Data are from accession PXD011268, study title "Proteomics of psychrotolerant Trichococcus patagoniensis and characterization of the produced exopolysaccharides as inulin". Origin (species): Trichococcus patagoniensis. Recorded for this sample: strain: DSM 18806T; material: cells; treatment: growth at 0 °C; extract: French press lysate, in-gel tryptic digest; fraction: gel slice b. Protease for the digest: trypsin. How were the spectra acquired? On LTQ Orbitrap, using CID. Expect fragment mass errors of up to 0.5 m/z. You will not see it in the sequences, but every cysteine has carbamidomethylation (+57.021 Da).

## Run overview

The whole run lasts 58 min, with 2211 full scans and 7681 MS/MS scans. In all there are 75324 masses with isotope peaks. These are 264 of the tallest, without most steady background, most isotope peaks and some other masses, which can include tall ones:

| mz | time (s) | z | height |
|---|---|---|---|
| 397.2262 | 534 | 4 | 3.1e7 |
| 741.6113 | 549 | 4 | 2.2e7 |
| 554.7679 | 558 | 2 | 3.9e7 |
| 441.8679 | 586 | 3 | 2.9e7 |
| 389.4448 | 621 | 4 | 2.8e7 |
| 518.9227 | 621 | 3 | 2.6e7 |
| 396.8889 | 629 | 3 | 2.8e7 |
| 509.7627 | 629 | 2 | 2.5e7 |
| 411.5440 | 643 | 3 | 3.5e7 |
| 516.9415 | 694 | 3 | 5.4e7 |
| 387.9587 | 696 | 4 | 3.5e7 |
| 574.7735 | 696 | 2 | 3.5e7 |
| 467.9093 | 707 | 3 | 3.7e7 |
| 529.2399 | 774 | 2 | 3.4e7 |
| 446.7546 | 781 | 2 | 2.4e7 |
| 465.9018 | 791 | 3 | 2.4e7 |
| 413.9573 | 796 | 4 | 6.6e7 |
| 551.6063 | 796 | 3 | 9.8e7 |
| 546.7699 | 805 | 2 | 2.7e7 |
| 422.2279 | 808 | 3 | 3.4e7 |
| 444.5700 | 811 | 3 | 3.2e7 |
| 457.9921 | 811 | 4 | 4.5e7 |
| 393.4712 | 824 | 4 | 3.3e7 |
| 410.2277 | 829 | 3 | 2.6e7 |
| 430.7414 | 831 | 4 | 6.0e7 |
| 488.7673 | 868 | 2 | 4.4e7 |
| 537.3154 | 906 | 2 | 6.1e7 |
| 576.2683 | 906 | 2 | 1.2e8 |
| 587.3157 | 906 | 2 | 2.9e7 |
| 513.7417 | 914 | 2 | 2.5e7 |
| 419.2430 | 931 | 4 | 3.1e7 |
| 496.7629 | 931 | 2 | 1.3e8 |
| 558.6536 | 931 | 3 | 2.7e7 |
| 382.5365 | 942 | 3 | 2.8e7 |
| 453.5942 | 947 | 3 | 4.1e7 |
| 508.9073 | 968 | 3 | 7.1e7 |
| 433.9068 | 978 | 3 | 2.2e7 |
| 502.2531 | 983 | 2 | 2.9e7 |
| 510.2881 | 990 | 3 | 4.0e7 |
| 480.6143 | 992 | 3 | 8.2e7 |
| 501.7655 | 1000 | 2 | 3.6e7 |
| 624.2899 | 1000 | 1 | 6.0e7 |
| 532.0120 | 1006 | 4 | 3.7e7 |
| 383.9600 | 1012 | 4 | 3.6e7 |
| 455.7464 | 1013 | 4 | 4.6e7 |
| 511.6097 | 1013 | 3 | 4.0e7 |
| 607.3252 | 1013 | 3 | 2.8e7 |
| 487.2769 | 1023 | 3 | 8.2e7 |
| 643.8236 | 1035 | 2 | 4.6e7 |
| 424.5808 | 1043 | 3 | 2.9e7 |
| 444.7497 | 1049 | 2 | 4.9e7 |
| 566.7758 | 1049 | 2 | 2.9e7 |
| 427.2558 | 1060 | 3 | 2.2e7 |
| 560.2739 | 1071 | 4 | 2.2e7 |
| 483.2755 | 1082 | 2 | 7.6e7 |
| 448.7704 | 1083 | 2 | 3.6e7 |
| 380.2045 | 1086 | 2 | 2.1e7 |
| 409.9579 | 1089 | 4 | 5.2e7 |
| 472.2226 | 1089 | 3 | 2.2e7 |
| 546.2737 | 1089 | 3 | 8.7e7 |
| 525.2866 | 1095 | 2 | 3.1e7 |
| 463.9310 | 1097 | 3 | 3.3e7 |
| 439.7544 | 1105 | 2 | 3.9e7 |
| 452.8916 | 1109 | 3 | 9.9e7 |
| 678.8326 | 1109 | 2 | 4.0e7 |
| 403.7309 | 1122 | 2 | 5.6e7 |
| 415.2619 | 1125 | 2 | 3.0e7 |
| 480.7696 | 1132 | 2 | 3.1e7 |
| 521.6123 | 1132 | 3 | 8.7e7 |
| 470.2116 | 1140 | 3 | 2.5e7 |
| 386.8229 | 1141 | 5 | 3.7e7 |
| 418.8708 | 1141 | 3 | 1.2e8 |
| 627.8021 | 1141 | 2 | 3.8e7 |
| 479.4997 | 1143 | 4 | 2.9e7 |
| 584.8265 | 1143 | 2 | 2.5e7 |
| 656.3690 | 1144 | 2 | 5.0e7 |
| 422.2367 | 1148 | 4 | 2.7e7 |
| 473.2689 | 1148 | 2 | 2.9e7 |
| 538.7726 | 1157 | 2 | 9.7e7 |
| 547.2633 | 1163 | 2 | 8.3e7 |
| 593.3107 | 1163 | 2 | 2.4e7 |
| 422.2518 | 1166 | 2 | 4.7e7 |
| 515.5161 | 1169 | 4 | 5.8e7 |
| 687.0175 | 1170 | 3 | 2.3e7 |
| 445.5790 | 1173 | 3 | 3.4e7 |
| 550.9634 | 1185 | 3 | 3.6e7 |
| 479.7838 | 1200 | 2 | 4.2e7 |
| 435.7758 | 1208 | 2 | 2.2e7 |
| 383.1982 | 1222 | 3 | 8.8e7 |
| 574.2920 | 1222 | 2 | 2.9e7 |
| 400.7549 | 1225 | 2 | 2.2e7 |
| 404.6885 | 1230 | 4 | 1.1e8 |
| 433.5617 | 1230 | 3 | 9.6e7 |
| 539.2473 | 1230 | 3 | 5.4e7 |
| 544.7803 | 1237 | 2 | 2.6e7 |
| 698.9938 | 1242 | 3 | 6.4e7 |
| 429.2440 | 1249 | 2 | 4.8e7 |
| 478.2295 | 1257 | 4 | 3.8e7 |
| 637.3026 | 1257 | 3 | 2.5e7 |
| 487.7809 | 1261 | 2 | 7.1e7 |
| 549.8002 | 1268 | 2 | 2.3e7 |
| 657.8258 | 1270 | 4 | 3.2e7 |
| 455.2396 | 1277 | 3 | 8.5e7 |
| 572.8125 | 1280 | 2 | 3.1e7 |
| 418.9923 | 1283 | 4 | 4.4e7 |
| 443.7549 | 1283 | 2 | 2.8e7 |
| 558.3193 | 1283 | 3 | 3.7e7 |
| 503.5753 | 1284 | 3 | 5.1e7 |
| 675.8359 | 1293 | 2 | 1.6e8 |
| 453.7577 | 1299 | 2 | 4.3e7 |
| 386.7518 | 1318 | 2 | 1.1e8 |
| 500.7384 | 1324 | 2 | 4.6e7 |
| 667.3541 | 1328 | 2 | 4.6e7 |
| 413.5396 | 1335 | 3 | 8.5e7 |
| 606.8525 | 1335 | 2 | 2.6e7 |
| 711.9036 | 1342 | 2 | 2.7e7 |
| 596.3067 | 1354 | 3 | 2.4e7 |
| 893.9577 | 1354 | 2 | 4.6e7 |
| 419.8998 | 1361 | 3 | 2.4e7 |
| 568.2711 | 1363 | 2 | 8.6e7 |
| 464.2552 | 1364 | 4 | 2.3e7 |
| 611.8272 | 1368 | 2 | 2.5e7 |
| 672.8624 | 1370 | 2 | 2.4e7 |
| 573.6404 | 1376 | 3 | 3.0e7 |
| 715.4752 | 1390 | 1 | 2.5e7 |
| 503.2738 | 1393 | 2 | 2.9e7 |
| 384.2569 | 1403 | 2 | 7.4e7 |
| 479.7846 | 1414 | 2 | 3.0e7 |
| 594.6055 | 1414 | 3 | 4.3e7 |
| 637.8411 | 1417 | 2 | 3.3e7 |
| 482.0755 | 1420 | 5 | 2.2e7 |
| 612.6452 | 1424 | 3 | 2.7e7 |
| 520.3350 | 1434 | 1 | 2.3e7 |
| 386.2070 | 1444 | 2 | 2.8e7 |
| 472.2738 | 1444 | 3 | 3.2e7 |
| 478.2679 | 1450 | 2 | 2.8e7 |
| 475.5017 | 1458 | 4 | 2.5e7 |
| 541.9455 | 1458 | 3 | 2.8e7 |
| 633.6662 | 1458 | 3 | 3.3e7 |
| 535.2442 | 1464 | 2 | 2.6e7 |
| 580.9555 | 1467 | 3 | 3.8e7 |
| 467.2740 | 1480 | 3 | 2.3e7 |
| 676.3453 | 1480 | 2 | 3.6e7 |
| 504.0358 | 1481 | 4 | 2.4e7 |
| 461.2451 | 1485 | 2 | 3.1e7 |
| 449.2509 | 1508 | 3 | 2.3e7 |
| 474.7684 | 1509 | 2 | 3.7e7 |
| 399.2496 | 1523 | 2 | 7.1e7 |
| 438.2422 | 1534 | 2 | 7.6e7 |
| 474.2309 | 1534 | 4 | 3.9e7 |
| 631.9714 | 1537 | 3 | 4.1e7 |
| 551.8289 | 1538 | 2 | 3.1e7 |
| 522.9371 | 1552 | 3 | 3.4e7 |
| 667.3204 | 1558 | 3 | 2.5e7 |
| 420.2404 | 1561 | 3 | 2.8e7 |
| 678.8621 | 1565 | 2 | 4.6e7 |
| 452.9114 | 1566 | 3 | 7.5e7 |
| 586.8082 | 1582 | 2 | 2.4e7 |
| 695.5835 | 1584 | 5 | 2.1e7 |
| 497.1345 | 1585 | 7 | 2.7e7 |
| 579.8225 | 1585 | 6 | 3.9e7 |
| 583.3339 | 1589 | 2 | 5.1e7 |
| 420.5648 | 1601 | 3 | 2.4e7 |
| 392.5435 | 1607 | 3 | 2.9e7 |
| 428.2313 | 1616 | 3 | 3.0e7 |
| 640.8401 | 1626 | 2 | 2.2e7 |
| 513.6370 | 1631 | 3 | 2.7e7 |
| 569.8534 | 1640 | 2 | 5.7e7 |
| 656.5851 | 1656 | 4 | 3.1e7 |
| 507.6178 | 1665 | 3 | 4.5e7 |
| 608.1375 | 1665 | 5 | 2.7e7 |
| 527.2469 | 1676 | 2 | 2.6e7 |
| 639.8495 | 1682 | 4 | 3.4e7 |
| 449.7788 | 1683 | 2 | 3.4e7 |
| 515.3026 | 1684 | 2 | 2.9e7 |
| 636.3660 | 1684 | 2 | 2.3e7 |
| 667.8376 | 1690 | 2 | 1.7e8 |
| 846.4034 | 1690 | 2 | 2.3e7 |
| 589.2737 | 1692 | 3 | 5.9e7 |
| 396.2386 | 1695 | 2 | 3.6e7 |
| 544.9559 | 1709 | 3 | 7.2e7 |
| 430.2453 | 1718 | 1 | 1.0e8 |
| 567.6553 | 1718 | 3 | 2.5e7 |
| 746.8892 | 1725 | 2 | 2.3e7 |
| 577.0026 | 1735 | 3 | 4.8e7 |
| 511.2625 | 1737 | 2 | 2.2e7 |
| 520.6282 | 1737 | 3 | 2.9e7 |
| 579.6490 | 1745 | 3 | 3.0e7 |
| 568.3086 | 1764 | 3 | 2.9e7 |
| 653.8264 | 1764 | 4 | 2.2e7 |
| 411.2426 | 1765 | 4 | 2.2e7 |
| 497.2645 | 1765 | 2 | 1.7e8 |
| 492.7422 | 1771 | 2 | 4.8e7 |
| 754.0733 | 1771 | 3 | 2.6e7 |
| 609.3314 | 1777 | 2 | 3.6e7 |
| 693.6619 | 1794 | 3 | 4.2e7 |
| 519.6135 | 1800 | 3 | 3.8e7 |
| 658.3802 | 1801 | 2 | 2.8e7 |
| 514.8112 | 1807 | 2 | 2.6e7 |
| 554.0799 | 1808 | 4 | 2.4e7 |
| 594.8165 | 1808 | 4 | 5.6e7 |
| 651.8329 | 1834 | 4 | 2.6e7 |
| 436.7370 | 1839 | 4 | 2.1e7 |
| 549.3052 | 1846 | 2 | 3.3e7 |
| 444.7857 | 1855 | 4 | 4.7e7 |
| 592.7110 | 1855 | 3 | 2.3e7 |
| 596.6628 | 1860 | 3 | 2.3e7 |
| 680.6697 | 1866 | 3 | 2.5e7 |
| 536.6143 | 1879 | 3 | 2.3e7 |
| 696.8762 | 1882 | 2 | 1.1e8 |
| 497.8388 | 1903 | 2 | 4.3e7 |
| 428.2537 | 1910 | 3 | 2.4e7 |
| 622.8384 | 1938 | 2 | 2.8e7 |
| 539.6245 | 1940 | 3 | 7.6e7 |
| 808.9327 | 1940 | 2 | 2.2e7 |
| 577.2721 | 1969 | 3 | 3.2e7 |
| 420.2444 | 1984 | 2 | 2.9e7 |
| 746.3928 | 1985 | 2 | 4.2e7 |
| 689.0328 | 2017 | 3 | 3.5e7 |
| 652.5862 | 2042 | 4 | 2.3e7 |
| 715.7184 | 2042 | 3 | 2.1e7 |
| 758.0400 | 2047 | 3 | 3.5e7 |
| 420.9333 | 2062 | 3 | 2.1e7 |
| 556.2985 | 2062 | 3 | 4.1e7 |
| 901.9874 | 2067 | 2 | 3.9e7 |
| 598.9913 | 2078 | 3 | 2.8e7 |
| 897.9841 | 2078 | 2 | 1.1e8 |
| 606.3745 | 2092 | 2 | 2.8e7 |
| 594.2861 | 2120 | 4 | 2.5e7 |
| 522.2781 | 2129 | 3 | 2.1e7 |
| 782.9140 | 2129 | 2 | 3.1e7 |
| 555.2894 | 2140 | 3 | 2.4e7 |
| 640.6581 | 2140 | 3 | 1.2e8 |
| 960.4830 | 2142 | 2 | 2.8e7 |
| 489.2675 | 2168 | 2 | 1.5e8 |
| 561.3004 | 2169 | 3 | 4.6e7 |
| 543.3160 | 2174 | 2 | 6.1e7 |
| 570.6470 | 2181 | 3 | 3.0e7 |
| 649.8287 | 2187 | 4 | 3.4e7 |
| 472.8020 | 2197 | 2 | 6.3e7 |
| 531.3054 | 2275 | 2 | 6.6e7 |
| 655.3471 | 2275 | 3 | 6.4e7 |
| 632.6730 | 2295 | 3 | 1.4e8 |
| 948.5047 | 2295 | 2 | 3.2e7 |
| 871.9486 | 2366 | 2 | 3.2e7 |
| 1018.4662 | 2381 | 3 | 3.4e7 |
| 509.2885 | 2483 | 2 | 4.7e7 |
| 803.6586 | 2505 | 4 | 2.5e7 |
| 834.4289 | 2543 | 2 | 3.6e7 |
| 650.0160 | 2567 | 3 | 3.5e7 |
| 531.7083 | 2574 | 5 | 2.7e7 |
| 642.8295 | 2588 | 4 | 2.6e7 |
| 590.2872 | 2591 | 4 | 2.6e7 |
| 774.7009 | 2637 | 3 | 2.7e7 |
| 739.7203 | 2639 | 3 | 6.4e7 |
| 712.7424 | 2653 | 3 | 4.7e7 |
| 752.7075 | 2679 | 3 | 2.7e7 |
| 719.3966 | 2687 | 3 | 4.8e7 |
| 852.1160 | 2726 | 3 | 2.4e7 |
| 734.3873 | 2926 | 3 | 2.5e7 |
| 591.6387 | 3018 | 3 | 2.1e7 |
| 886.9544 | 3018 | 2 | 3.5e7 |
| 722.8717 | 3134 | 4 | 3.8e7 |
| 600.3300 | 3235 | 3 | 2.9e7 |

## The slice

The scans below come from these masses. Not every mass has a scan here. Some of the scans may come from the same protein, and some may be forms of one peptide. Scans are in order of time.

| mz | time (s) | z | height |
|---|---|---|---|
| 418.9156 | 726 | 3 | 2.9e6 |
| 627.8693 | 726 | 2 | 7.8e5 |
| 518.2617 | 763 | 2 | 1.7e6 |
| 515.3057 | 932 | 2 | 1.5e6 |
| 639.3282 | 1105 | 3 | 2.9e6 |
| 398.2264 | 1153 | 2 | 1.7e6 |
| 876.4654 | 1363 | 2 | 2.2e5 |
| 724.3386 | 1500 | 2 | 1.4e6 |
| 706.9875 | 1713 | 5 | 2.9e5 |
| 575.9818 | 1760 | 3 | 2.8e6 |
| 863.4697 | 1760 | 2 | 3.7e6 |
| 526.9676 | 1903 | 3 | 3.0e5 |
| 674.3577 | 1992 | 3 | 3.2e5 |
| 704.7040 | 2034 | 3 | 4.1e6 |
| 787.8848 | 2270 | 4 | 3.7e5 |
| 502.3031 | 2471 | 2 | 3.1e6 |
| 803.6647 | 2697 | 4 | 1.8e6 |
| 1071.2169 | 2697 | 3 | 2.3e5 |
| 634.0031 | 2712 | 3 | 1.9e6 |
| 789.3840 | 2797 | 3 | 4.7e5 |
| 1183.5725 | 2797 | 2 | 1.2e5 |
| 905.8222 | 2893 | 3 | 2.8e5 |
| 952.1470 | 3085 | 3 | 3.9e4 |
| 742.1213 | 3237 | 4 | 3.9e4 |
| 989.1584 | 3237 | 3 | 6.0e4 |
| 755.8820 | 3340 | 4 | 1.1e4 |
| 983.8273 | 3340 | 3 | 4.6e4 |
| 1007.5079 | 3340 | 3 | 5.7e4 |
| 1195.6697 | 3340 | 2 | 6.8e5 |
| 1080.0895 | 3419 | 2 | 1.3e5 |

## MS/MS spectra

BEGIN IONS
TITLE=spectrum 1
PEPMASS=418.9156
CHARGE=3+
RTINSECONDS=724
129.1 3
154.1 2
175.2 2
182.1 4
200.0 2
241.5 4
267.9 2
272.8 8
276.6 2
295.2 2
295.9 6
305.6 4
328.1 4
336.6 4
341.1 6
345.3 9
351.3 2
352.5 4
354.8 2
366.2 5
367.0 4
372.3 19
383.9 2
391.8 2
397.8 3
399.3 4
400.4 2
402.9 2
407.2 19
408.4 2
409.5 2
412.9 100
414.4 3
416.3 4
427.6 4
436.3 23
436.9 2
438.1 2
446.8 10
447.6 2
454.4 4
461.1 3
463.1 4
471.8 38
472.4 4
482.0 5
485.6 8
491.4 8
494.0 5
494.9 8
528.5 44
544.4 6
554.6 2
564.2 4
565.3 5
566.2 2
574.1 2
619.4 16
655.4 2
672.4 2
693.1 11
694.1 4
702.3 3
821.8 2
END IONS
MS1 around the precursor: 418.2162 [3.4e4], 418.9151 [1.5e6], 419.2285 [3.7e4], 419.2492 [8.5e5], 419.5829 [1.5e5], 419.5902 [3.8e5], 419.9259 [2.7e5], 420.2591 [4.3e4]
Peak labels: y1 at 175.2, b2-H2O at 182.1, b3-H2O at 295.2, y3 at 345.3, b4-H2O at 366.2, y7^2+ at 372.3, parent-H2O^3+ at 412.9, y4 at 416.3, y8^2+ at 436.3, b9-H2O^2+ at 446.8, y9^2+ at 471.8, y10^2+ at 528.5, y5 at 544.4, y6 at 672.4
Best candidate: QAIAQAQKAGIR - confident

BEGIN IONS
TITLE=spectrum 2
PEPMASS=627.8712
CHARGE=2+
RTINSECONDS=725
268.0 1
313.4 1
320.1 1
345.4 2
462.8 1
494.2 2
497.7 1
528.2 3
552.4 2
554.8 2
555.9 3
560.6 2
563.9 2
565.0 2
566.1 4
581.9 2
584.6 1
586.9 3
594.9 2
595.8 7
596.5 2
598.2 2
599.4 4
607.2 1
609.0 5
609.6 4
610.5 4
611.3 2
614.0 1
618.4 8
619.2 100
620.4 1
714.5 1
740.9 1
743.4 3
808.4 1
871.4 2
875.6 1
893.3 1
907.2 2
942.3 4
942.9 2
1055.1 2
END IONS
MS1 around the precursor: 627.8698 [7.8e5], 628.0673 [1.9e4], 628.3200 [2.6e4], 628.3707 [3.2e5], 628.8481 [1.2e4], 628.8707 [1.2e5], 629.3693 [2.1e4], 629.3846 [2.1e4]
Peak labels: y10^2+ at 528.2, b6-NH3 at 566.1, parent-H2O^2+ at 619.2, y7 at 743.4
Best candidate: QAIAQAQKAGIR - confident

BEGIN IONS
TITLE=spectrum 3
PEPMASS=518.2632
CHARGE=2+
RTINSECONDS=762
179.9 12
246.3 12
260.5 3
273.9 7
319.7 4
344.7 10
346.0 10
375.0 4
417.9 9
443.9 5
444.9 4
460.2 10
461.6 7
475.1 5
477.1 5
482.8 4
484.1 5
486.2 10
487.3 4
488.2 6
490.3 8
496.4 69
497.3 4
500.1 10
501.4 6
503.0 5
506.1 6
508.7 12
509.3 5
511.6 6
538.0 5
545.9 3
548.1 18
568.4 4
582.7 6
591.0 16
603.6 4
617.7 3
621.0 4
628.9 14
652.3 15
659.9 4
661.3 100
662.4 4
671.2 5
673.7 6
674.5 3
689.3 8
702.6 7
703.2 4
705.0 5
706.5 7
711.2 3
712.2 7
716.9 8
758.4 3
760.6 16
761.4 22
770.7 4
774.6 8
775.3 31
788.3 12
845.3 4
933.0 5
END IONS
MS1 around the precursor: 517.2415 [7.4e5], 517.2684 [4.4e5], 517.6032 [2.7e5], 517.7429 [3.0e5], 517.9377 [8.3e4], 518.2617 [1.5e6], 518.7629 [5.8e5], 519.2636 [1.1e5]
Peak labels: y3-NH3 at 346.0, b3 at 375.0, y4-NH3 or a4 at 460.2, y4 at 477.1, b4 at 488.2, y5 at 548.1, y6 at 661.3, y6 iso1 at 662.4, y7-NH3 at 758.4, y7 at 775.3, b7 at 788.3
Best candidate: IM(+15.99)NLANDTK - confident

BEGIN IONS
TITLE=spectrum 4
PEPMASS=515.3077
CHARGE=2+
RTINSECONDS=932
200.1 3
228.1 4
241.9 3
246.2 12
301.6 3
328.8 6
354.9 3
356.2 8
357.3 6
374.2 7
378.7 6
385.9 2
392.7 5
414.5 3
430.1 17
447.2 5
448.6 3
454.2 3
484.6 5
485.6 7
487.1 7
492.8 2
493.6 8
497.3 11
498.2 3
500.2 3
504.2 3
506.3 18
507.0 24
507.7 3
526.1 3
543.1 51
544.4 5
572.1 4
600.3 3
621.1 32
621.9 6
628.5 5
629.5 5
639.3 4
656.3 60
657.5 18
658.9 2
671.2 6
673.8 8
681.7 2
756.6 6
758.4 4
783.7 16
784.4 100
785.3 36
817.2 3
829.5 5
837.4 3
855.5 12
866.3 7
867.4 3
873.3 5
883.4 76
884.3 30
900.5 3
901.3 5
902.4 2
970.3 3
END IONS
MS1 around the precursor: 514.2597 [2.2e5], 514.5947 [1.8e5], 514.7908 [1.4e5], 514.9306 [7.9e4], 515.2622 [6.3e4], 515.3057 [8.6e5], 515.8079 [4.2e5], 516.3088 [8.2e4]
Peak labels: y2-H2O at 228.1, y2 at 246.2, y3 at 374.2, b4 at 430.1, parent-H2O^2+ at 506.3, b5-NH3 at 526.1, b5 at 543.1, y5 at 600.3, b6-NH3 at 639.3, b6 at 656.3, b6 iso1 at 657.5, b7 at 784.4, b7 iso1 at 785.3, y8-H2O or a8 at 855.5, b8-NH3 at 866.3, b8-NH3 iso1 at 867.4, y8 at 873.3, b8 at 883.4, b8 iso1 at 884.3
Best candidate: RSGEIIQVK - confident

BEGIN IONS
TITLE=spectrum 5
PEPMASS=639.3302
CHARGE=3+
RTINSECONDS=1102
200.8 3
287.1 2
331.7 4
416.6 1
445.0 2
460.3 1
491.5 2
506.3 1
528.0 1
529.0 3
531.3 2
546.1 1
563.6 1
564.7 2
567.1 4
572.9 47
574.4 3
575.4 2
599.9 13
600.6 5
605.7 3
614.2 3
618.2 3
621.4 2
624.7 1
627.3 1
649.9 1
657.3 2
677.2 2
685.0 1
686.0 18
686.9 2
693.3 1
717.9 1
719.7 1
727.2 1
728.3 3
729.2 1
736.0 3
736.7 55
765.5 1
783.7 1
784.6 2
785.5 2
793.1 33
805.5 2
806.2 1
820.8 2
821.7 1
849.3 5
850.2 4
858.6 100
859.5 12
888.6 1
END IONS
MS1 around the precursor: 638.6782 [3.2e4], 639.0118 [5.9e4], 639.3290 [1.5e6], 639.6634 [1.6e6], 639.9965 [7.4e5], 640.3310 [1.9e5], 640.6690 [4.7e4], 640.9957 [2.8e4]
Peak labels: b2 at 200.8, b4 at 445.0, y16^3+ at 572.9, b11^2+ at 614.2, y6 at 618.2, y13^2+ at 686.0, y14^2+ at 736.7, y15^2+ at 793.1, y16-H2O^2+ at 849.3, y16^2+ at 858.6
Best candidate: TVMITGDHRDTASAIATR - confident

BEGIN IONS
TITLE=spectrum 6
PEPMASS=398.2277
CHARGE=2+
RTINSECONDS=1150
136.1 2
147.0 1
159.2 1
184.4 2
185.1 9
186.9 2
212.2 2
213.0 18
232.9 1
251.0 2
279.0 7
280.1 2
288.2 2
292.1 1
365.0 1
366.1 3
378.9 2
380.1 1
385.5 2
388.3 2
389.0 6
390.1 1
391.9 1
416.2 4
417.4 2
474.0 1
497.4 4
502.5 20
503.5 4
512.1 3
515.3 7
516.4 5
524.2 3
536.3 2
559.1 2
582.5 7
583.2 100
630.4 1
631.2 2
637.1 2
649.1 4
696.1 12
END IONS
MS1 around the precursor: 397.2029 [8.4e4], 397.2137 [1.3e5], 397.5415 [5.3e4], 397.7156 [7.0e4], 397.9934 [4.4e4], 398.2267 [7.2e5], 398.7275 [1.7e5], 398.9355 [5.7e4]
Peak labels: a2 at 185.1, b2 at 213.0, parent-H2O^2+ at 389.0, y4 at 512.1, y5 at 583.2, b6-H2O at 631.2, b6 at 649.1, y6 at 696.1
Best candidate: VLAM(+15.99)AFK - confident

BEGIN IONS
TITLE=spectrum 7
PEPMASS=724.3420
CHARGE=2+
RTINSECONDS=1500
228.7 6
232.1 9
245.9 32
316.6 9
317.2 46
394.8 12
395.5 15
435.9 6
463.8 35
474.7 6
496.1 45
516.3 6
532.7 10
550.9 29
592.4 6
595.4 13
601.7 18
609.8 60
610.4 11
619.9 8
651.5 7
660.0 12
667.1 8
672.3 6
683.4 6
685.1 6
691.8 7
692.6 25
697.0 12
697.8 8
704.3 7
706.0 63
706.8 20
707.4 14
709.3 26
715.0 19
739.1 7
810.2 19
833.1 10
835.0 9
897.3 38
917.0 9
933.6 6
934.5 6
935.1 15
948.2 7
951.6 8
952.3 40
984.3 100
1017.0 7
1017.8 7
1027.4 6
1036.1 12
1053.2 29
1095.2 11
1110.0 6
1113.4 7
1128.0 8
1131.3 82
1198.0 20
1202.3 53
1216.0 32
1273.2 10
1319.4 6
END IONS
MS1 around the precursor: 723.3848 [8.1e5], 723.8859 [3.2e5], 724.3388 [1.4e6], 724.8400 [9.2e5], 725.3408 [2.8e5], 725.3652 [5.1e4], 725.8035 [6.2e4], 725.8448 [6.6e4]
Peak labels: b2-NH3 at 228.7, y2 at 232.1, b2 at 245.9, b3 at 317.2, y3 at 394.8, a4 at 435.9, b4 at 463.8, y4 at 496.1, b5 at 550.9, y5 at 595.4, y11^2+ at 601.7, b6-H2O at 619.9, y12^2+ at 667.1, y6 at 709.3, parent-H2O^2+ at 715.0, b7 at 739.1, y7 at 810.2, y8 at 897.3, b9-NH3 at 935.1, b9 at 952.3, y9 at 984.3, b10 at 1053.2, y10-H2O at 1113.4, y10 at 1131.3, y11 at 1202.3, b12 at 1273.2
Best candidate: NMAFSSTNVTYGR - confident

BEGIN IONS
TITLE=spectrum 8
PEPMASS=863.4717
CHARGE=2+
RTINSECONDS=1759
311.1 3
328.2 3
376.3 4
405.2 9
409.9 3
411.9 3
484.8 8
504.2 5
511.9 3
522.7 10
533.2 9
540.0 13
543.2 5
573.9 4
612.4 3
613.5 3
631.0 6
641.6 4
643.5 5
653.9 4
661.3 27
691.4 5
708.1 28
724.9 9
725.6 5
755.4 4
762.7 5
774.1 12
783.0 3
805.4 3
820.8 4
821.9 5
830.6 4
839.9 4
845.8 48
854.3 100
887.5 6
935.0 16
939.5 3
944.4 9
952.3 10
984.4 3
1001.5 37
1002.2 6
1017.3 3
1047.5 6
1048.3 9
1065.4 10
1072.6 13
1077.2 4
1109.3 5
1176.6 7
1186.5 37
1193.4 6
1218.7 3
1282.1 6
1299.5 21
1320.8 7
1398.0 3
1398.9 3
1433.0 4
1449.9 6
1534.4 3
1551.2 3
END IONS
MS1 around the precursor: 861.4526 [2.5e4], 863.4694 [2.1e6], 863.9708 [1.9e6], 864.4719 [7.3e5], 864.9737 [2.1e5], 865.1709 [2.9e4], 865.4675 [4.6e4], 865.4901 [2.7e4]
Peak labels: b3-NH3 at 311.1, b3 at 328.2, y3 at 405.2, y4 at 533.2, b5 at 540.0, y5 at 661.3, b7-NH3 at 708.1, y6 at 774.1, parent-H2O^2+ at 854.3, y7 at 887.5, y8 at 944.4, b10 at 952.3, y9-NH3 at 984.4, y9 at 1001.5, b11-H2O at 1047.5, b11-NH3 at 1048.3, b11 at 1065.4, y10 at 1072.6, b12-NH3 at 1176.6, y11 at 1186.5, b12 at 1193.4, y12 at 1299.5
Best candidate: QAQVLNAGGIIQQETR - confident

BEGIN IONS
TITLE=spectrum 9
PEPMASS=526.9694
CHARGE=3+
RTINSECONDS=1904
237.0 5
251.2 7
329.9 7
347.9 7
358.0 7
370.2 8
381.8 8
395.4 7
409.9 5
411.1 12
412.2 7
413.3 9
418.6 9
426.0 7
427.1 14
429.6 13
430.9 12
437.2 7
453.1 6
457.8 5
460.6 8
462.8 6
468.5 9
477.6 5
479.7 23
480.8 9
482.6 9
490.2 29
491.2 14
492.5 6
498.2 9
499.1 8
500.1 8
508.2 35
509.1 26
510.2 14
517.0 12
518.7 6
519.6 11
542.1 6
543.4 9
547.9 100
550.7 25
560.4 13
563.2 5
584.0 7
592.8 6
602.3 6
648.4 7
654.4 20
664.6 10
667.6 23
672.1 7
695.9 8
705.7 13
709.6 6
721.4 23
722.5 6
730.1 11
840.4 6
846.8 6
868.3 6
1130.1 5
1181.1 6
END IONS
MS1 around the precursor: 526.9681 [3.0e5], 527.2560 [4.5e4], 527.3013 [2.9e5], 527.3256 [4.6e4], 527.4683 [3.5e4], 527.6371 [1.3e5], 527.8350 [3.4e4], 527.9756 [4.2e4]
Peak labels: b2 at 251.2, y8^2+ at 429.6, b8^2+ at 490.2, y10^2+ at 550.7, y12^2+ at 664.6, b12^2+ at 667.6, y13^2+ or b6 at 721.4, y7 at 730.1
Best candidate: HIIDLEKEVAANVK - confident

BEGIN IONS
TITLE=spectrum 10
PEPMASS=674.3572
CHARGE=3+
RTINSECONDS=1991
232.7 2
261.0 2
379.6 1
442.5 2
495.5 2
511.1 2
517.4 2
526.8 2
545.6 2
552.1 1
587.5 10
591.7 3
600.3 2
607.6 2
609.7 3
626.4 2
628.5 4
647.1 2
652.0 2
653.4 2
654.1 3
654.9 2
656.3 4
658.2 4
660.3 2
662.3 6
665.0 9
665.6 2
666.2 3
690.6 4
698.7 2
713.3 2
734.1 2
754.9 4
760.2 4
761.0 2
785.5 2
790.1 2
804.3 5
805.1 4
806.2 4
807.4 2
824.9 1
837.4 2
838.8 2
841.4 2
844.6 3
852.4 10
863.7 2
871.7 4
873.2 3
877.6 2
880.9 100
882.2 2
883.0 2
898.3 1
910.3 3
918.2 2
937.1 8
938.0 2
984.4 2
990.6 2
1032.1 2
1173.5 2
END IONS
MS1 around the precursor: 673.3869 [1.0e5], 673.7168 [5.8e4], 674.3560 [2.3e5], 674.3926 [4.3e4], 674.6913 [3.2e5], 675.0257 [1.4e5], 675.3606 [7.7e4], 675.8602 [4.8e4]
Peak labels: y17^3+ at 587.5, y11^2+ at 609.7, y6-NH3 at 656.3, y16^2+ at 852.4, y17^2+ at 880.9
Best candidate: FIGPSSTIIDLM(+15.99)GNKANAR - confident

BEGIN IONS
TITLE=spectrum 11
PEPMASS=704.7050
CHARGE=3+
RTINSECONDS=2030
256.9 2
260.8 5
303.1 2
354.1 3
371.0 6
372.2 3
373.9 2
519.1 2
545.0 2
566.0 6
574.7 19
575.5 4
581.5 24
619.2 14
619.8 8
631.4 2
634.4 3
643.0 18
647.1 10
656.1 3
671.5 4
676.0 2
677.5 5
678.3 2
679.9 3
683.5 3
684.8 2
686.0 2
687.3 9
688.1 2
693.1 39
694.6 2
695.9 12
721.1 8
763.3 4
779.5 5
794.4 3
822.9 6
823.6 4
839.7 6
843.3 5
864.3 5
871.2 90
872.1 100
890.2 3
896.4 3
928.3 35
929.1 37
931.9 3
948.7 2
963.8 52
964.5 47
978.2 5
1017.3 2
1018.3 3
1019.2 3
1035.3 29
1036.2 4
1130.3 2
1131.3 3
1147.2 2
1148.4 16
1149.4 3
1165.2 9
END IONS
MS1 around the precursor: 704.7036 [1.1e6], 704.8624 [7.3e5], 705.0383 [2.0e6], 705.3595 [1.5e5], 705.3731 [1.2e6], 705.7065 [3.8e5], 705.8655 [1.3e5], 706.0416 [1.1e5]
Peak labels: b4-NH3 at 354.1, y15^3+ at 581.5, y16^3+ or b12^2+ at 619.8, y17^3+ at 643.0, b13-H2O^2+ at 647.1, y11^2+ at 671.5, y12^2+ at 721.1, y13^2+ at 794.4, y14^2+ at 822.9, y15^2+ at 871.2, y16^2+ at 928.3, y17^2+ at 963.8
Best candidate: GQANPGM(+15.99)VNQLLAQELEKR - confident

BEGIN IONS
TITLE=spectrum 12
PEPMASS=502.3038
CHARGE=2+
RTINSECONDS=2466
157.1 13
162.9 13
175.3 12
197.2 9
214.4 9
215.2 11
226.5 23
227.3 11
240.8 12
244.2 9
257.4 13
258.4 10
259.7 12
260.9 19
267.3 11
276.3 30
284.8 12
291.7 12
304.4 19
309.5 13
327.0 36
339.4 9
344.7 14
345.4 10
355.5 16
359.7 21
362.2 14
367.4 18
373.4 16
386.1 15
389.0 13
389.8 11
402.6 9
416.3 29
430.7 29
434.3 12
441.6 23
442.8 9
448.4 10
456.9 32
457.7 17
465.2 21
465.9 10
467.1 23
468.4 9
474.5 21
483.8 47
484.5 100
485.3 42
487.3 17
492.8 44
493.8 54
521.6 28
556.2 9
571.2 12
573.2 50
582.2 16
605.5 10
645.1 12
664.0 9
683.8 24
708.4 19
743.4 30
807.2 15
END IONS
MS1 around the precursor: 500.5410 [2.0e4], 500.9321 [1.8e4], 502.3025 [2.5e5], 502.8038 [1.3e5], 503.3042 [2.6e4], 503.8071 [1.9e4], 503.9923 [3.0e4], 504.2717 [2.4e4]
Peak labels: no ion series assigned
Best candidate: no confident match

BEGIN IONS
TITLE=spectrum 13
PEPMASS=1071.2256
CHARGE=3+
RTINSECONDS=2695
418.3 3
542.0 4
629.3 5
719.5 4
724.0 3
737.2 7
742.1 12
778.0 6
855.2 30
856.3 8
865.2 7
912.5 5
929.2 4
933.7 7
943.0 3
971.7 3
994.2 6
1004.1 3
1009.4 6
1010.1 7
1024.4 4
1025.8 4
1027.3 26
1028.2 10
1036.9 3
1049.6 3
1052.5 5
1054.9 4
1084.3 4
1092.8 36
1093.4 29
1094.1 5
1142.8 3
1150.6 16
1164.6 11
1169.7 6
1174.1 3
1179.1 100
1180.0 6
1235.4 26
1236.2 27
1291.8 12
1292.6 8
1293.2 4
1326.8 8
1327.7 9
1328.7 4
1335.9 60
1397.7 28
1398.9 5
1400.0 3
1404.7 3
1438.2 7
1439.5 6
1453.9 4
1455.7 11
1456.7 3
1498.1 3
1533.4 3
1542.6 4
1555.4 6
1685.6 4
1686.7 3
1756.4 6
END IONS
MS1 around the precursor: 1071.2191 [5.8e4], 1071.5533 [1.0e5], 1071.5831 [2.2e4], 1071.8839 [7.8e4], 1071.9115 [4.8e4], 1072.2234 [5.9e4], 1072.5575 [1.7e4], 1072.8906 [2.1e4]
Peak labels: y4 at 418.3, b5 at 542.0, b6 at 629.3, y7 at 737.2, b7 at 742.1, y14^2+ at 778.0, b8 at 855.2, b8 iso1 at 856.3, y8 at 865.2, b9 at 912.5, b18^2+ at 943.0, b10-H2O at 1009.4, b19^2+ at 1024.4, b10 at 1027.3, b10 iso1 at 1028.2, y20^2+ at 1092.8, y21^2+ at 1150.6, y11 at 1164.6, b22^2+ at 1174.1, y22^2+ at 1179.1, y23^2+ at 1235.4, y24^2+ at 1291.8, y12 at 1327.7, y12 iso1 at 1328.7, y25^2+ at 1335.9, b26^2+ at 1397.7, y13 or b14 at 1455.7, y15 at 1685.6, y15 iso1 at 1686.7
Best candidate: IANDKSLIGDPTETAMVQYGLEKGFDLSAK - confident

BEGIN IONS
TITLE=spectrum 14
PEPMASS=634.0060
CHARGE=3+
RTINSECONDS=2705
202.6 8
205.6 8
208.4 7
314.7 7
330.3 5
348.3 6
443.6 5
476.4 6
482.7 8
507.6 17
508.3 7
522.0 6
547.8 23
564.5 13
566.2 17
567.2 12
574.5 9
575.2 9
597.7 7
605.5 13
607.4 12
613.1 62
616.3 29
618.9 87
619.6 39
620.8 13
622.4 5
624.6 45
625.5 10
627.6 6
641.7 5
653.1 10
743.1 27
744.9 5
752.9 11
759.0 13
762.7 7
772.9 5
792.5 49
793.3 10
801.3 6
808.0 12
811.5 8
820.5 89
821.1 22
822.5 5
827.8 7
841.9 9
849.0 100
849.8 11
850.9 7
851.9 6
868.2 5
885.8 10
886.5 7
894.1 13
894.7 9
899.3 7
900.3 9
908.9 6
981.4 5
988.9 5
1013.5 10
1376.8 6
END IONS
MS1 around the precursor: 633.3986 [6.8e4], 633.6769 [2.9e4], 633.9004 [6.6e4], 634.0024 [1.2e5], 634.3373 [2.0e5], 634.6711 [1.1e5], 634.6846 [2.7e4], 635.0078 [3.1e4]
Peak labels: no ion series assigned
Best candidate: unknown

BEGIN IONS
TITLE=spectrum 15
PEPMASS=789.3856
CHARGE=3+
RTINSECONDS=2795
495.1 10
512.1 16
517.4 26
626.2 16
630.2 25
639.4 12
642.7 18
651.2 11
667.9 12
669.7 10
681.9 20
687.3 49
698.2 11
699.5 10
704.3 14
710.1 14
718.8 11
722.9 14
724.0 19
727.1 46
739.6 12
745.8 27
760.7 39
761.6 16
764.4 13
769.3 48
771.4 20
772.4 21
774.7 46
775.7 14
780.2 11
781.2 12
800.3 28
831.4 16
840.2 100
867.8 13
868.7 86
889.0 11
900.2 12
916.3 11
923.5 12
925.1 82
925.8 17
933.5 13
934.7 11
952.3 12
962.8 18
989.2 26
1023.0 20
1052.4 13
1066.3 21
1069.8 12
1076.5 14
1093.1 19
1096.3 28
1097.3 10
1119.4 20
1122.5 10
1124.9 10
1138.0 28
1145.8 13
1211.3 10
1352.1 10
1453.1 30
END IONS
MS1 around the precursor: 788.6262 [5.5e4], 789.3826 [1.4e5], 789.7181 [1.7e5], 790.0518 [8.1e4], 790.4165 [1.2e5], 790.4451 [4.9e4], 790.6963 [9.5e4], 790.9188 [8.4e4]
Peak labels: b11^2+ at 626.2, y5 at 630.2, b12^2+ at 669.7, y6 at 687.3, b13^2+ at 727.1, b14-H2O^2+ at 774.7, y7 at 800.3, b15-H2O^2+ at 831.4, b15^2+ at 840.2, b16^2+ at 868.7, b17^2+ at 925.1, b8 at 952.3
Best candidate: M(+15.99)FNETNQAADLSDILGIENVR - fairly confident

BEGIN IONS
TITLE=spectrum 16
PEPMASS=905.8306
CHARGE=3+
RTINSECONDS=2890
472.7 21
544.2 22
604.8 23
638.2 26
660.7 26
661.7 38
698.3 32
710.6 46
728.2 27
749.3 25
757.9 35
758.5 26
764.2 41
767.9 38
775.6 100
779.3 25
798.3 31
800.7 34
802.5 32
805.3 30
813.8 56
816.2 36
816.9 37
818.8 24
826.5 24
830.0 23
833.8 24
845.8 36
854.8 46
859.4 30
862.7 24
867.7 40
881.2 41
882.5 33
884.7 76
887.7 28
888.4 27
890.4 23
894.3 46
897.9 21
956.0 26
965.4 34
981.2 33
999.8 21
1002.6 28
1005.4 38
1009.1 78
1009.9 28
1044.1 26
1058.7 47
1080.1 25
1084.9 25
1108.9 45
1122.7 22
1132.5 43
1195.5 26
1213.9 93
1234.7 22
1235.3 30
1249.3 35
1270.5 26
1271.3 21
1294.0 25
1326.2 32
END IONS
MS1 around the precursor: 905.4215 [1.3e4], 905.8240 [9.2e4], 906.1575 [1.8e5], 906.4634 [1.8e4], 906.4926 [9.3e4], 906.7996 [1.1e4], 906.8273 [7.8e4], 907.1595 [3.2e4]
Peak labels: b26^3+ at 818.8, y26^3+ at 830.0, y27^3+ or y19^2+ at 867.7, y12 at 1122.7
Best candidate: NLGLPEEKVNISGGAIALGHPIGASGSR with an M+1 precursor - doubtful; or N(+0.98)LGLPEEKVNISGGAIALGHPIGASGSR - doubtful

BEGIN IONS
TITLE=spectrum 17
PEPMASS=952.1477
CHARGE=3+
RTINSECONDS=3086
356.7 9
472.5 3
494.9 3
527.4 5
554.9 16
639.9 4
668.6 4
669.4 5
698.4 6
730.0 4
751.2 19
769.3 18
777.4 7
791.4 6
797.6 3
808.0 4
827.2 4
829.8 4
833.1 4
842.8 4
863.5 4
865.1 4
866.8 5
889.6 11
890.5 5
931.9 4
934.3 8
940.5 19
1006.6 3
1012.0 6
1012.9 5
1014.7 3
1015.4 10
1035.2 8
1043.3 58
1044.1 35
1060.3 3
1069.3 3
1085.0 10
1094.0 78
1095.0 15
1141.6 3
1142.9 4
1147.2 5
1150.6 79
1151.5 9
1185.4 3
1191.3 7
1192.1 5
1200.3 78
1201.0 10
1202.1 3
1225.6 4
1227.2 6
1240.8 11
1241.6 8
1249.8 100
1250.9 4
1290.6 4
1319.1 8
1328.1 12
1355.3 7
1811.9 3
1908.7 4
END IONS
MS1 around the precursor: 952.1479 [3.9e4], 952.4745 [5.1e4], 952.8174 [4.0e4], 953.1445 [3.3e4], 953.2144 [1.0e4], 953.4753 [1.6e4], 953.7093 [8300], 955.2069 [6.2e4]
Peak labels: b4 at 356.7, b6 at 554.9, b8-H2O at 751.2, b8 at 769.3, y14^2+ at 777.4, b16^2+ at 797.6, b18^2+ at 889.6, y17-H2O^2+ or y17-NH3^2+ at 940.5, y18^2+ at 1015.4, y19^2+ at 1043.3, y20-H2O^2+ at 1085.0, y20^2+ at 1094.0, y10 at 1147.2, y21^2+ at 1150.6, y22^2+ at 1200.3, b24^2+ at 1225.6, y23-NH3^2+ or y23-H2O^2+ at 1240.8, y23^2+ at 1249.8, y25^2+ at 1328.1
Best candidate: AEGVVVLTGMNTEVGHIANMLQNAEEK - confident

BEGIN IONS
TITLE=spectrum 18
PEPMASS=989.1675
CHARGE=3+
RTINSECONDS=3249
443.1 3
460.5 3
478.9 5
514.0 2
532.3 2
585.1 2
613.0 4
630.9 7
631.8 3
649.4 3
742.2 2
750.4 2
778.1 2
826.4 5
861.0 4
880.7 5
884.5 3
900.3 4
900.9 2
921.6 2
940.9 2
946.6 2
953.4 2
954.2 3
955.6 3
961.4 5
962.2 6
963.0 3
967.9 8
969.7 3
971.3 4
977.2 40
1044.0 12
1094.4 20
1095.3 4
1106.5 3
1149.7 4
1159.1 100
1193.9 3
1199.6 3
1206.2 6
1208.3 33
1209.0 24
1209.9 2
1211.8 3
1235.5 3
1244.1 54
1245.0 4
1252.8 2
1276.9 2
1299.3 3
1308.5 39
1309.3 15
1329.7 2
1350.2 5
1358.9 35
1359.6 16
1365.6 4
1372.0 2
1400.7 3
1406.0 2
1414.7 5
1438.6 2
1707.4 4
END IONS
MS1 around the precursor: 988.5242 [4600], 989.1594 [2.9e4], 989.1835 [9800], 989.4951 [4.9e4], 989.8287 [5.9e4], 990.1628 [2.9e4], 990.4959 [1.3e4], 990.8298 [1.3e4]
Peak labels: b4 at 478.9, b7 at 778.1, y7 at 826.4, y19^2+ at 1044.0, y20^2+ at 1094.4, y21^2+ at 1159.1, y22^2+ at 1208.3, y23^2+ at 1244.1, y24^2+ at 1308.5, y25^2+ at 1358.9
Best candidate: M(+15.99)TTEAVETDLVFAGLIGM(+15.99)IDPERPEAK - fairly confident

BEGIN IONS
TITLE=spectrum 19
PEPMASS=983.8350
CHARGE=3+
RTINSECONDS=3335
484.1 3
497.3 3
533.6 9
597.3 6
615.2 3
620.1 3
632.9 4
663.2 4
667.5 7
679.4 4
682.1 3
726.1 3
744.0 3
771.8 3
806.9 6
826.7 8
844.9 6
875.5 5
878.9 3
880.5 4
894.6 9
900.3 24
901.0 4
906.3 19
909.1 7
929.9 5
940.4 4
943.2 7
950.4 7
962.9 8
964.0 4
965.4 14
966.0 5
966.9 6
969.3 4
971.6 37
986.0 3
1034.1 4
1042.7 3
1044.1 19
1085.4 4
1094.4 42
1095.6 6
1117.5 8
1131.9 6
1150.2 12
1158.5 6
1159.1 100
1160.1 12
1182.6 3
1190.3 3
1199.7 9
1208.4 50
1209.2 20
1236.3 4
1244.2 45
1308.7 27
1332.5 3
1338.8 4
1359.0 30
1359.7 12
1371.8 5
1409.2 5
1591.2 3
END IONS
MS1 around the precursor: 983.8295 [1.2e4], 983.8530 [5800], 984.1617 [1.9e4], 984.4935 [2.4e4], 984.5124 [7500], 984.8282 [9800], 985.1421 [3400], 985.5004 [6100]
Relative to scan 18, the neutral mass is about 16.00 Da lighter. Shared peaks include scan 18's y7, y19^2+, y20^2+, y21^2+, y22^2+, y23^2+, y24^2+ and y25^2+.
Peak labels: b6-H2O at 615.2, y15^2+ at 806.9, y7 at 826.7, y16^2+ at 880.5, y19^2+ at 1044.1, y20^2+ at 1094.4, y21-H2O^2+ at 1150.2, y21^2+ at 1159.1, y22-H2O^2+ at 1199.7, y22^2+ at 1208.4, y23^2+ at 1244.2, y24^2+ at 1308.7, y25^2+ at 1359.0, y12 at 1371.8
Best candidate: MTTEAVETDLVFAGLIGM(+15.99)IDPERPEAK - confident

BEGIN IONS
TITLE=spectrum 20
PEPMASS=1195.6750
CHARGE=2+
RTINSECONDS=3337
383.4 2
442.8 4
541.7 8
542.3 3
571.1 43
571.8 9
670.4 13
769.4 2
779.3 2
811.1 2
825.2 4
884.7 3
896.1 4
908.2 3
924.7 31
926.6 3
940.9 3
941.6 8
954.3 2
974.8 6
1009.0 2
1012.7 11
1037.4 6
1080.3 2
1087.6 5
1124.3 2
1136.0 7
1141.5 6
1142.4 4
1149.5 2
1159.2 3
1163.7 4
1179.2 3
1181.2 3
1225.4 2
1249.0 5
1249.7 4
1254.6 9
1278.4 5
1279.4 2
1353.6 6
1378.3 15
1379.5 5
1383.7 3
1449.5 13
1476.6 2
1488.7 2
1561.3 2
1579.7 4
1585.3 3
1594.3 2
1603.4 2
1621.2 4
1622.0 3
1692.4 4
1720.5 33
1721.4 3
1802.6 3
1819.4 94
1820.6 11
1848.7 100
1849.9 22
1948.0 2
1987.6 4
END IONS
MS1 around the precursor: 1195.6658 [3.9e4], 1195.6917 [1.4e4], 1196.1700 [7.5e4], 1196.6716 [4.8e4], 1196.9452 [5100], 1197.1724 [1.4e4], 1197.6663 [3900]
Peak labels: b5 at 542.3, y5 at 571.1, y6 at 670.4, y7 at 769.4, y18^2+ at 924.7, y9 at 941.6, y10 at 1012.7, b10 at 1037.4, y21^2+ at 1087.6, y11 at 1141.5, y11 iso1 at 1142.4, b12 at 1249.7, y12 at 1254.6, y13 at 1353.6, b14 or y14-NH3 at 1449.5, b15-H2O at 1488.7, y15 at 1579.7, b17 at 1720.5, b17 iso1 at 1721.4, y18 at 1848.7, y18 iso1 at 1849.9, y19 at 1948.0
Best candidate: SELLVPGDIIVLEAGDVVPADIR - confident

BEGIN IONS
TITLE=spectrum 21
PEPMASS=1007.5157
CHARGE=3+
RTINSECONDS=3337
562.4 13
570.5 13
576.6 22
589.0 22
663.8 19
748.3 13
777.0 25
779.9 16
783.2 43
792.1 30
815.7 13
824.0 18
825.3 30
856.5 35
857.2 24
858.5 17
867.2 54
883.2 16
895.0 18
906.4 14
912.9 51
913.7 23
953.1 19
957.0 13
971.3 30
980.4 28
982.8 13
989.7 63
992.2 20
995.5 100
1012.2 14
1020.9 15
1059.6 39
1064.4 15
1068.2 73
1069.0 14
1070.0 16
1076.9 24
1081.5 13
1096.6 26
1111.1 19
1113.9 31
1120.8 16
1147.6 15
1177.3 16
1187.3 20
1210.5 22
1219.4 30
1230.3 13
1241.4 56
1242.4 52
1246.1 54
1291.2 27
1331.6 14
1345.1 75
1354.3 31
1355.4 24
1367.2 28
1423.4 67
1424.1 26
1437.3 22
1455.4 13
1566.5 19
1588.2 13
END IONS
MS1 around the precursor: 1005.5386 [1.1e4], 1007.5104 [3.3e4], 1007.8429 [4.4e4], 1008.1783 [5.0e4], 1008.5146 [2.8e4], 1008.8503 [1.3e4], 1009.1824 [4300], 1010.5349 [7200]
Peak labels: y14^2+ at 783.2, b18^2+ at 856.5, y7 at 867.2, y8 at 980.4, b21^2+ at 1020.9, y9 at 1081.5, y10-H2O at 1177.3, y23^2+ at 1219.4, b13 at 1241.4, b13 iso1 at 1242.4, b14 at 1354.3, b14 iso1 at 1355.4, b27^2+ at 1367.2, b28^2+ at 1423.4
Best candidate: LGILDANSSAEAVITGAELNTISDDDFLR - fairly confident

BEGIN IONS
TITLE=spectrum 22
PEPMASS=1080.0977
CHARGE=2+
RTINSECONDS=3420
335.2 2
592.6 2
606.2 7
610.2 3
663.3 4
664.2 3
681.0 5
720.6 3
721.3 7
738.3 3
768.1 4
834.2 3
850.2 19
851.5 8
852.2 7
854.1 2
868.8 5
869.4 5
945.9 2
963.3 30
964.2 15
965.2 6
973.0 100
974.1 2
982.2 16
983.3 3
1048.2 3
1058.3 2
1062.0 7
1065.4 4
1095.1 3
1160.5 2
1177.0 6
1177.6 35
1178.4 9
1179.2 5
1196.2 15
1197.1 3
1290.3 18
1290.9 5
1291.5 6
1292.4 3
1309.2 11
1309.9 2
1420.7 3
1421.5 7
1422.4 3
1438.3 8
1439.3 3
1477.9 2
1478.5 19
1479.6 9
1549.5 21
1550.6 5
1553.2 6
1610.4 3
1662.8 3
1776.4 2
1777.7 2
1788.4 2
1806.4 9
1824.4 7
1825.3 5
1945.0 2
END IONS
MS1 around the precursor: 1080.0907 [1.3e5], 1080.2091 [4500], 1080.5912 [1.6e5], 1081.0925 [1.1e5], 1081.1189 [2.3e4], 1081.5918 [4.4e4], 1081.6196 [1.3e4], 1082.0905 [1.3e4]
Peak labels: y3 at 335.2, y6 at 606.2, b6 at 610.2, b7-H2O at 663.3, b7 at 681.0, b8 at 738.3, y8 at 850.2, b9 at 869.4, y9 at 963.3, y19^2+ at 973.0, b10 at 982.2, b10 iso1 at 983.3, y10-H2O at 1058.3, b11-H2O at 1065.4, y11-NH3 at 1160.5, y11 at 1177.6, b12-H2O at 1178.4, b12-H2O iso1 at 1179.2, b12 at 1196.2, b12 iso1 at 1197.1, y12 at 1290.3, b13-H2O at 1291.5, b14-H2O at 1420.7, y14 at 1478.5, y14 iso1 at 1479.6, y15 at 1549.5, y15 iso1 at 1550.6, b16 at 1610.4, y16 at 1662.8
Best candidate: LTPANLAGMITLIEDGTISTK - confident

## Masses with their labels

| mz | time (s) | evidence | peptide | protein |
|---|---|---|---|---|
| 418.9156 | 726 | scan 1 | QAIAQAQKAGIR | P-type Ca(2+) transporter (A0A2T5IMW7) |
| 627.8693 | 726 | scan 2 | QAIAQAQKAGIR | P-type Ca(2+) transporter (A0A2T5IMW7) |
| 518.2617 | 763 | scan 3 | IM(+15.99)NLANDTK | P-type Ca(2+) transporter (A0A2T5IMW7) |
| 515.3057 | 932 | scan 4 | RSGEIIQVK | P-type Ca(2+) transporter (A0A2T5IMW7) |
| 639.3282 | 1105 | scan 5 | TVMITGDHRDTASAIATR | P-type Ca(2+) transporter (A0A2T5IMW7) |
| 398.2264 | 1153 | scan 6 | VLAM(+15.99)AFK | P-type Ca(2+) transporter (A0A2T5IMW7) |
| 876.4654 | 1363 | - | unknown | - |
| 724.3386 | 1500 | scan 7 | NMAFSSTNVTYGR | P-type Ca(2+) transporter (A0A2T5IMW7) |
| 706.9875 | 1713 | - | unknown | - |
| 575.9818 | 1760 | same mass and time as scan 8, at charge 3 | QAQVLNAGGIIQQETR | gatB |
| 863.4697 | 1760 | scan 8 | QAQVLNAGGIIQQETR | gatB |
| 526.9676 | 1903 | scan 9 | HIIDLEKEVAANVK | Carbamoyl-phosphate synthase large subunit (A0A2T5IIM5) |
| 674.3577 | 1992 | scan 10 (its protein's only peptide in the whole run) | FIGPSSTIIDLM(+15.99)GNKANAR | Biotin carboxylase (A0A2T5IKF4) (rests on one peptide) |
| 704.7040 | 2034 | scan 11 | GQANPGM(+15.99)VNQLLAQELEKR | gatB |
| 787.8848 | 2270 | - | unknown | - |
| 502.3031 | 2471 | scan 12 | unknown | - |
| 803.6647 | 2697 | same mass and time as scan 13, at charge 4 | IANDKSLIGDPTETAMVQYGLEKGFDLSAK | P-type Ca(2+) transporter (A0A2T5IMW7) |
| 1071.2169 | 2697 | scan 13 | IANDKSLIGDPTETAMVQYGLEKGFDLSAK | P-type Ca(2+) transporter (A0A2T5IMW7) |
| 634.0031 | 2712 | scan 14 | unknown | - |
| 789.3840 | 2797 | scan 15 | M(+15.99)FNETNQAADLSDILGIENVR | asparagine synthase (glutamine-hydrolyzing) (A0A2T5IMF6) |
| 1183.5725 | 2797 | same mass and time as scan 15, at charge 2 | M(+15.99)FNETNQAADLSDILGIENVR | asparagine synthase (glutamine-hydrolyzing) (A0A2T5IMF6) |
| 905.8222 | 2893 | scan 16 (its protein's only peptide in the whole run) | NLGLPEEKVNISGGAIALGHPIGASGSR with an M+1 precursor (only a guess) | acetyl-CoA C-acetyltransferase (A0A2T5IE06), if the peptide is right (rests on one peptide) |
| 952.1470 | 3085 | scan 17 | AEGVVVLTGMNTEVGHIANMLQNAEEK | P-type Ca(2+) transporter (A0A2T5IMW7) |
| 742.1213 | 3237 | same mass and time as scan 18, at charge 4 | M(+15.99)TTEAVETDLVFAGLIGM(+15.99)IDPERPEAK | P-type Ca(2+) transporter (A0A2T5IMW7) |
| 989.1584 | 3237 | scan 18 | M(+15.99)TTEAVETDLVFAGLIGM(+15.99)IDPERPEAK | P-type Ca(2+) transporter (A0A2T5IMW7) |
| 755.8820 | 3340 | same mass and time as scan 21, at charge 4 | LGILDANSSAEAVITGAELNTISDDDFLR | P-type Ca(2+) transporter (A0A2T5IMW7) |
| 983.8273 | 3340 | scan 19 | MTTEAVETDLVFAGLIGM(+15.99)IDPERPEAK | P-type Ca(2+) transporter (A0A2T5IMW7) |
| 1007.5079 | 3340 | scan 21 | LGILDANSSAEAVITGAELNTISDDDFLR | P-type Ca(2+) transporter (A0A2T5IMW7) |
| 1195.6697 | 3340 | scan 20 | SELLVPGDIIVLEAGDVVPADIR | P-type Ca(2+) transporter (A0A2T5IMW7) |
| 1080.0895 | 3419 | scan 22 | LTPANLAGMITLIEDGTISTK | gatB |

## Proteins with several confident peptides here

- Scans 1, 2, 3, 4, 5, 6, 7, 13, 17, 18, 19, 20 and 21: 11 peptides of P-type Ca(2+) transporter (C8U37_10563, A0A2T5IMW7). These scans cover residues 127-158, 197-236, 370-408, 486-492 and 501-586 of its 890 residues.
- Scans 8, 11 and 22: 3 peptides of Aspartyl/glutamyl-tRNA(Asn/Gln) amidotransferase subunit B (gatB, A0A2T5IMB8). These scans cover residues 232-247, 365-385 and 458-476 of its 476 residues.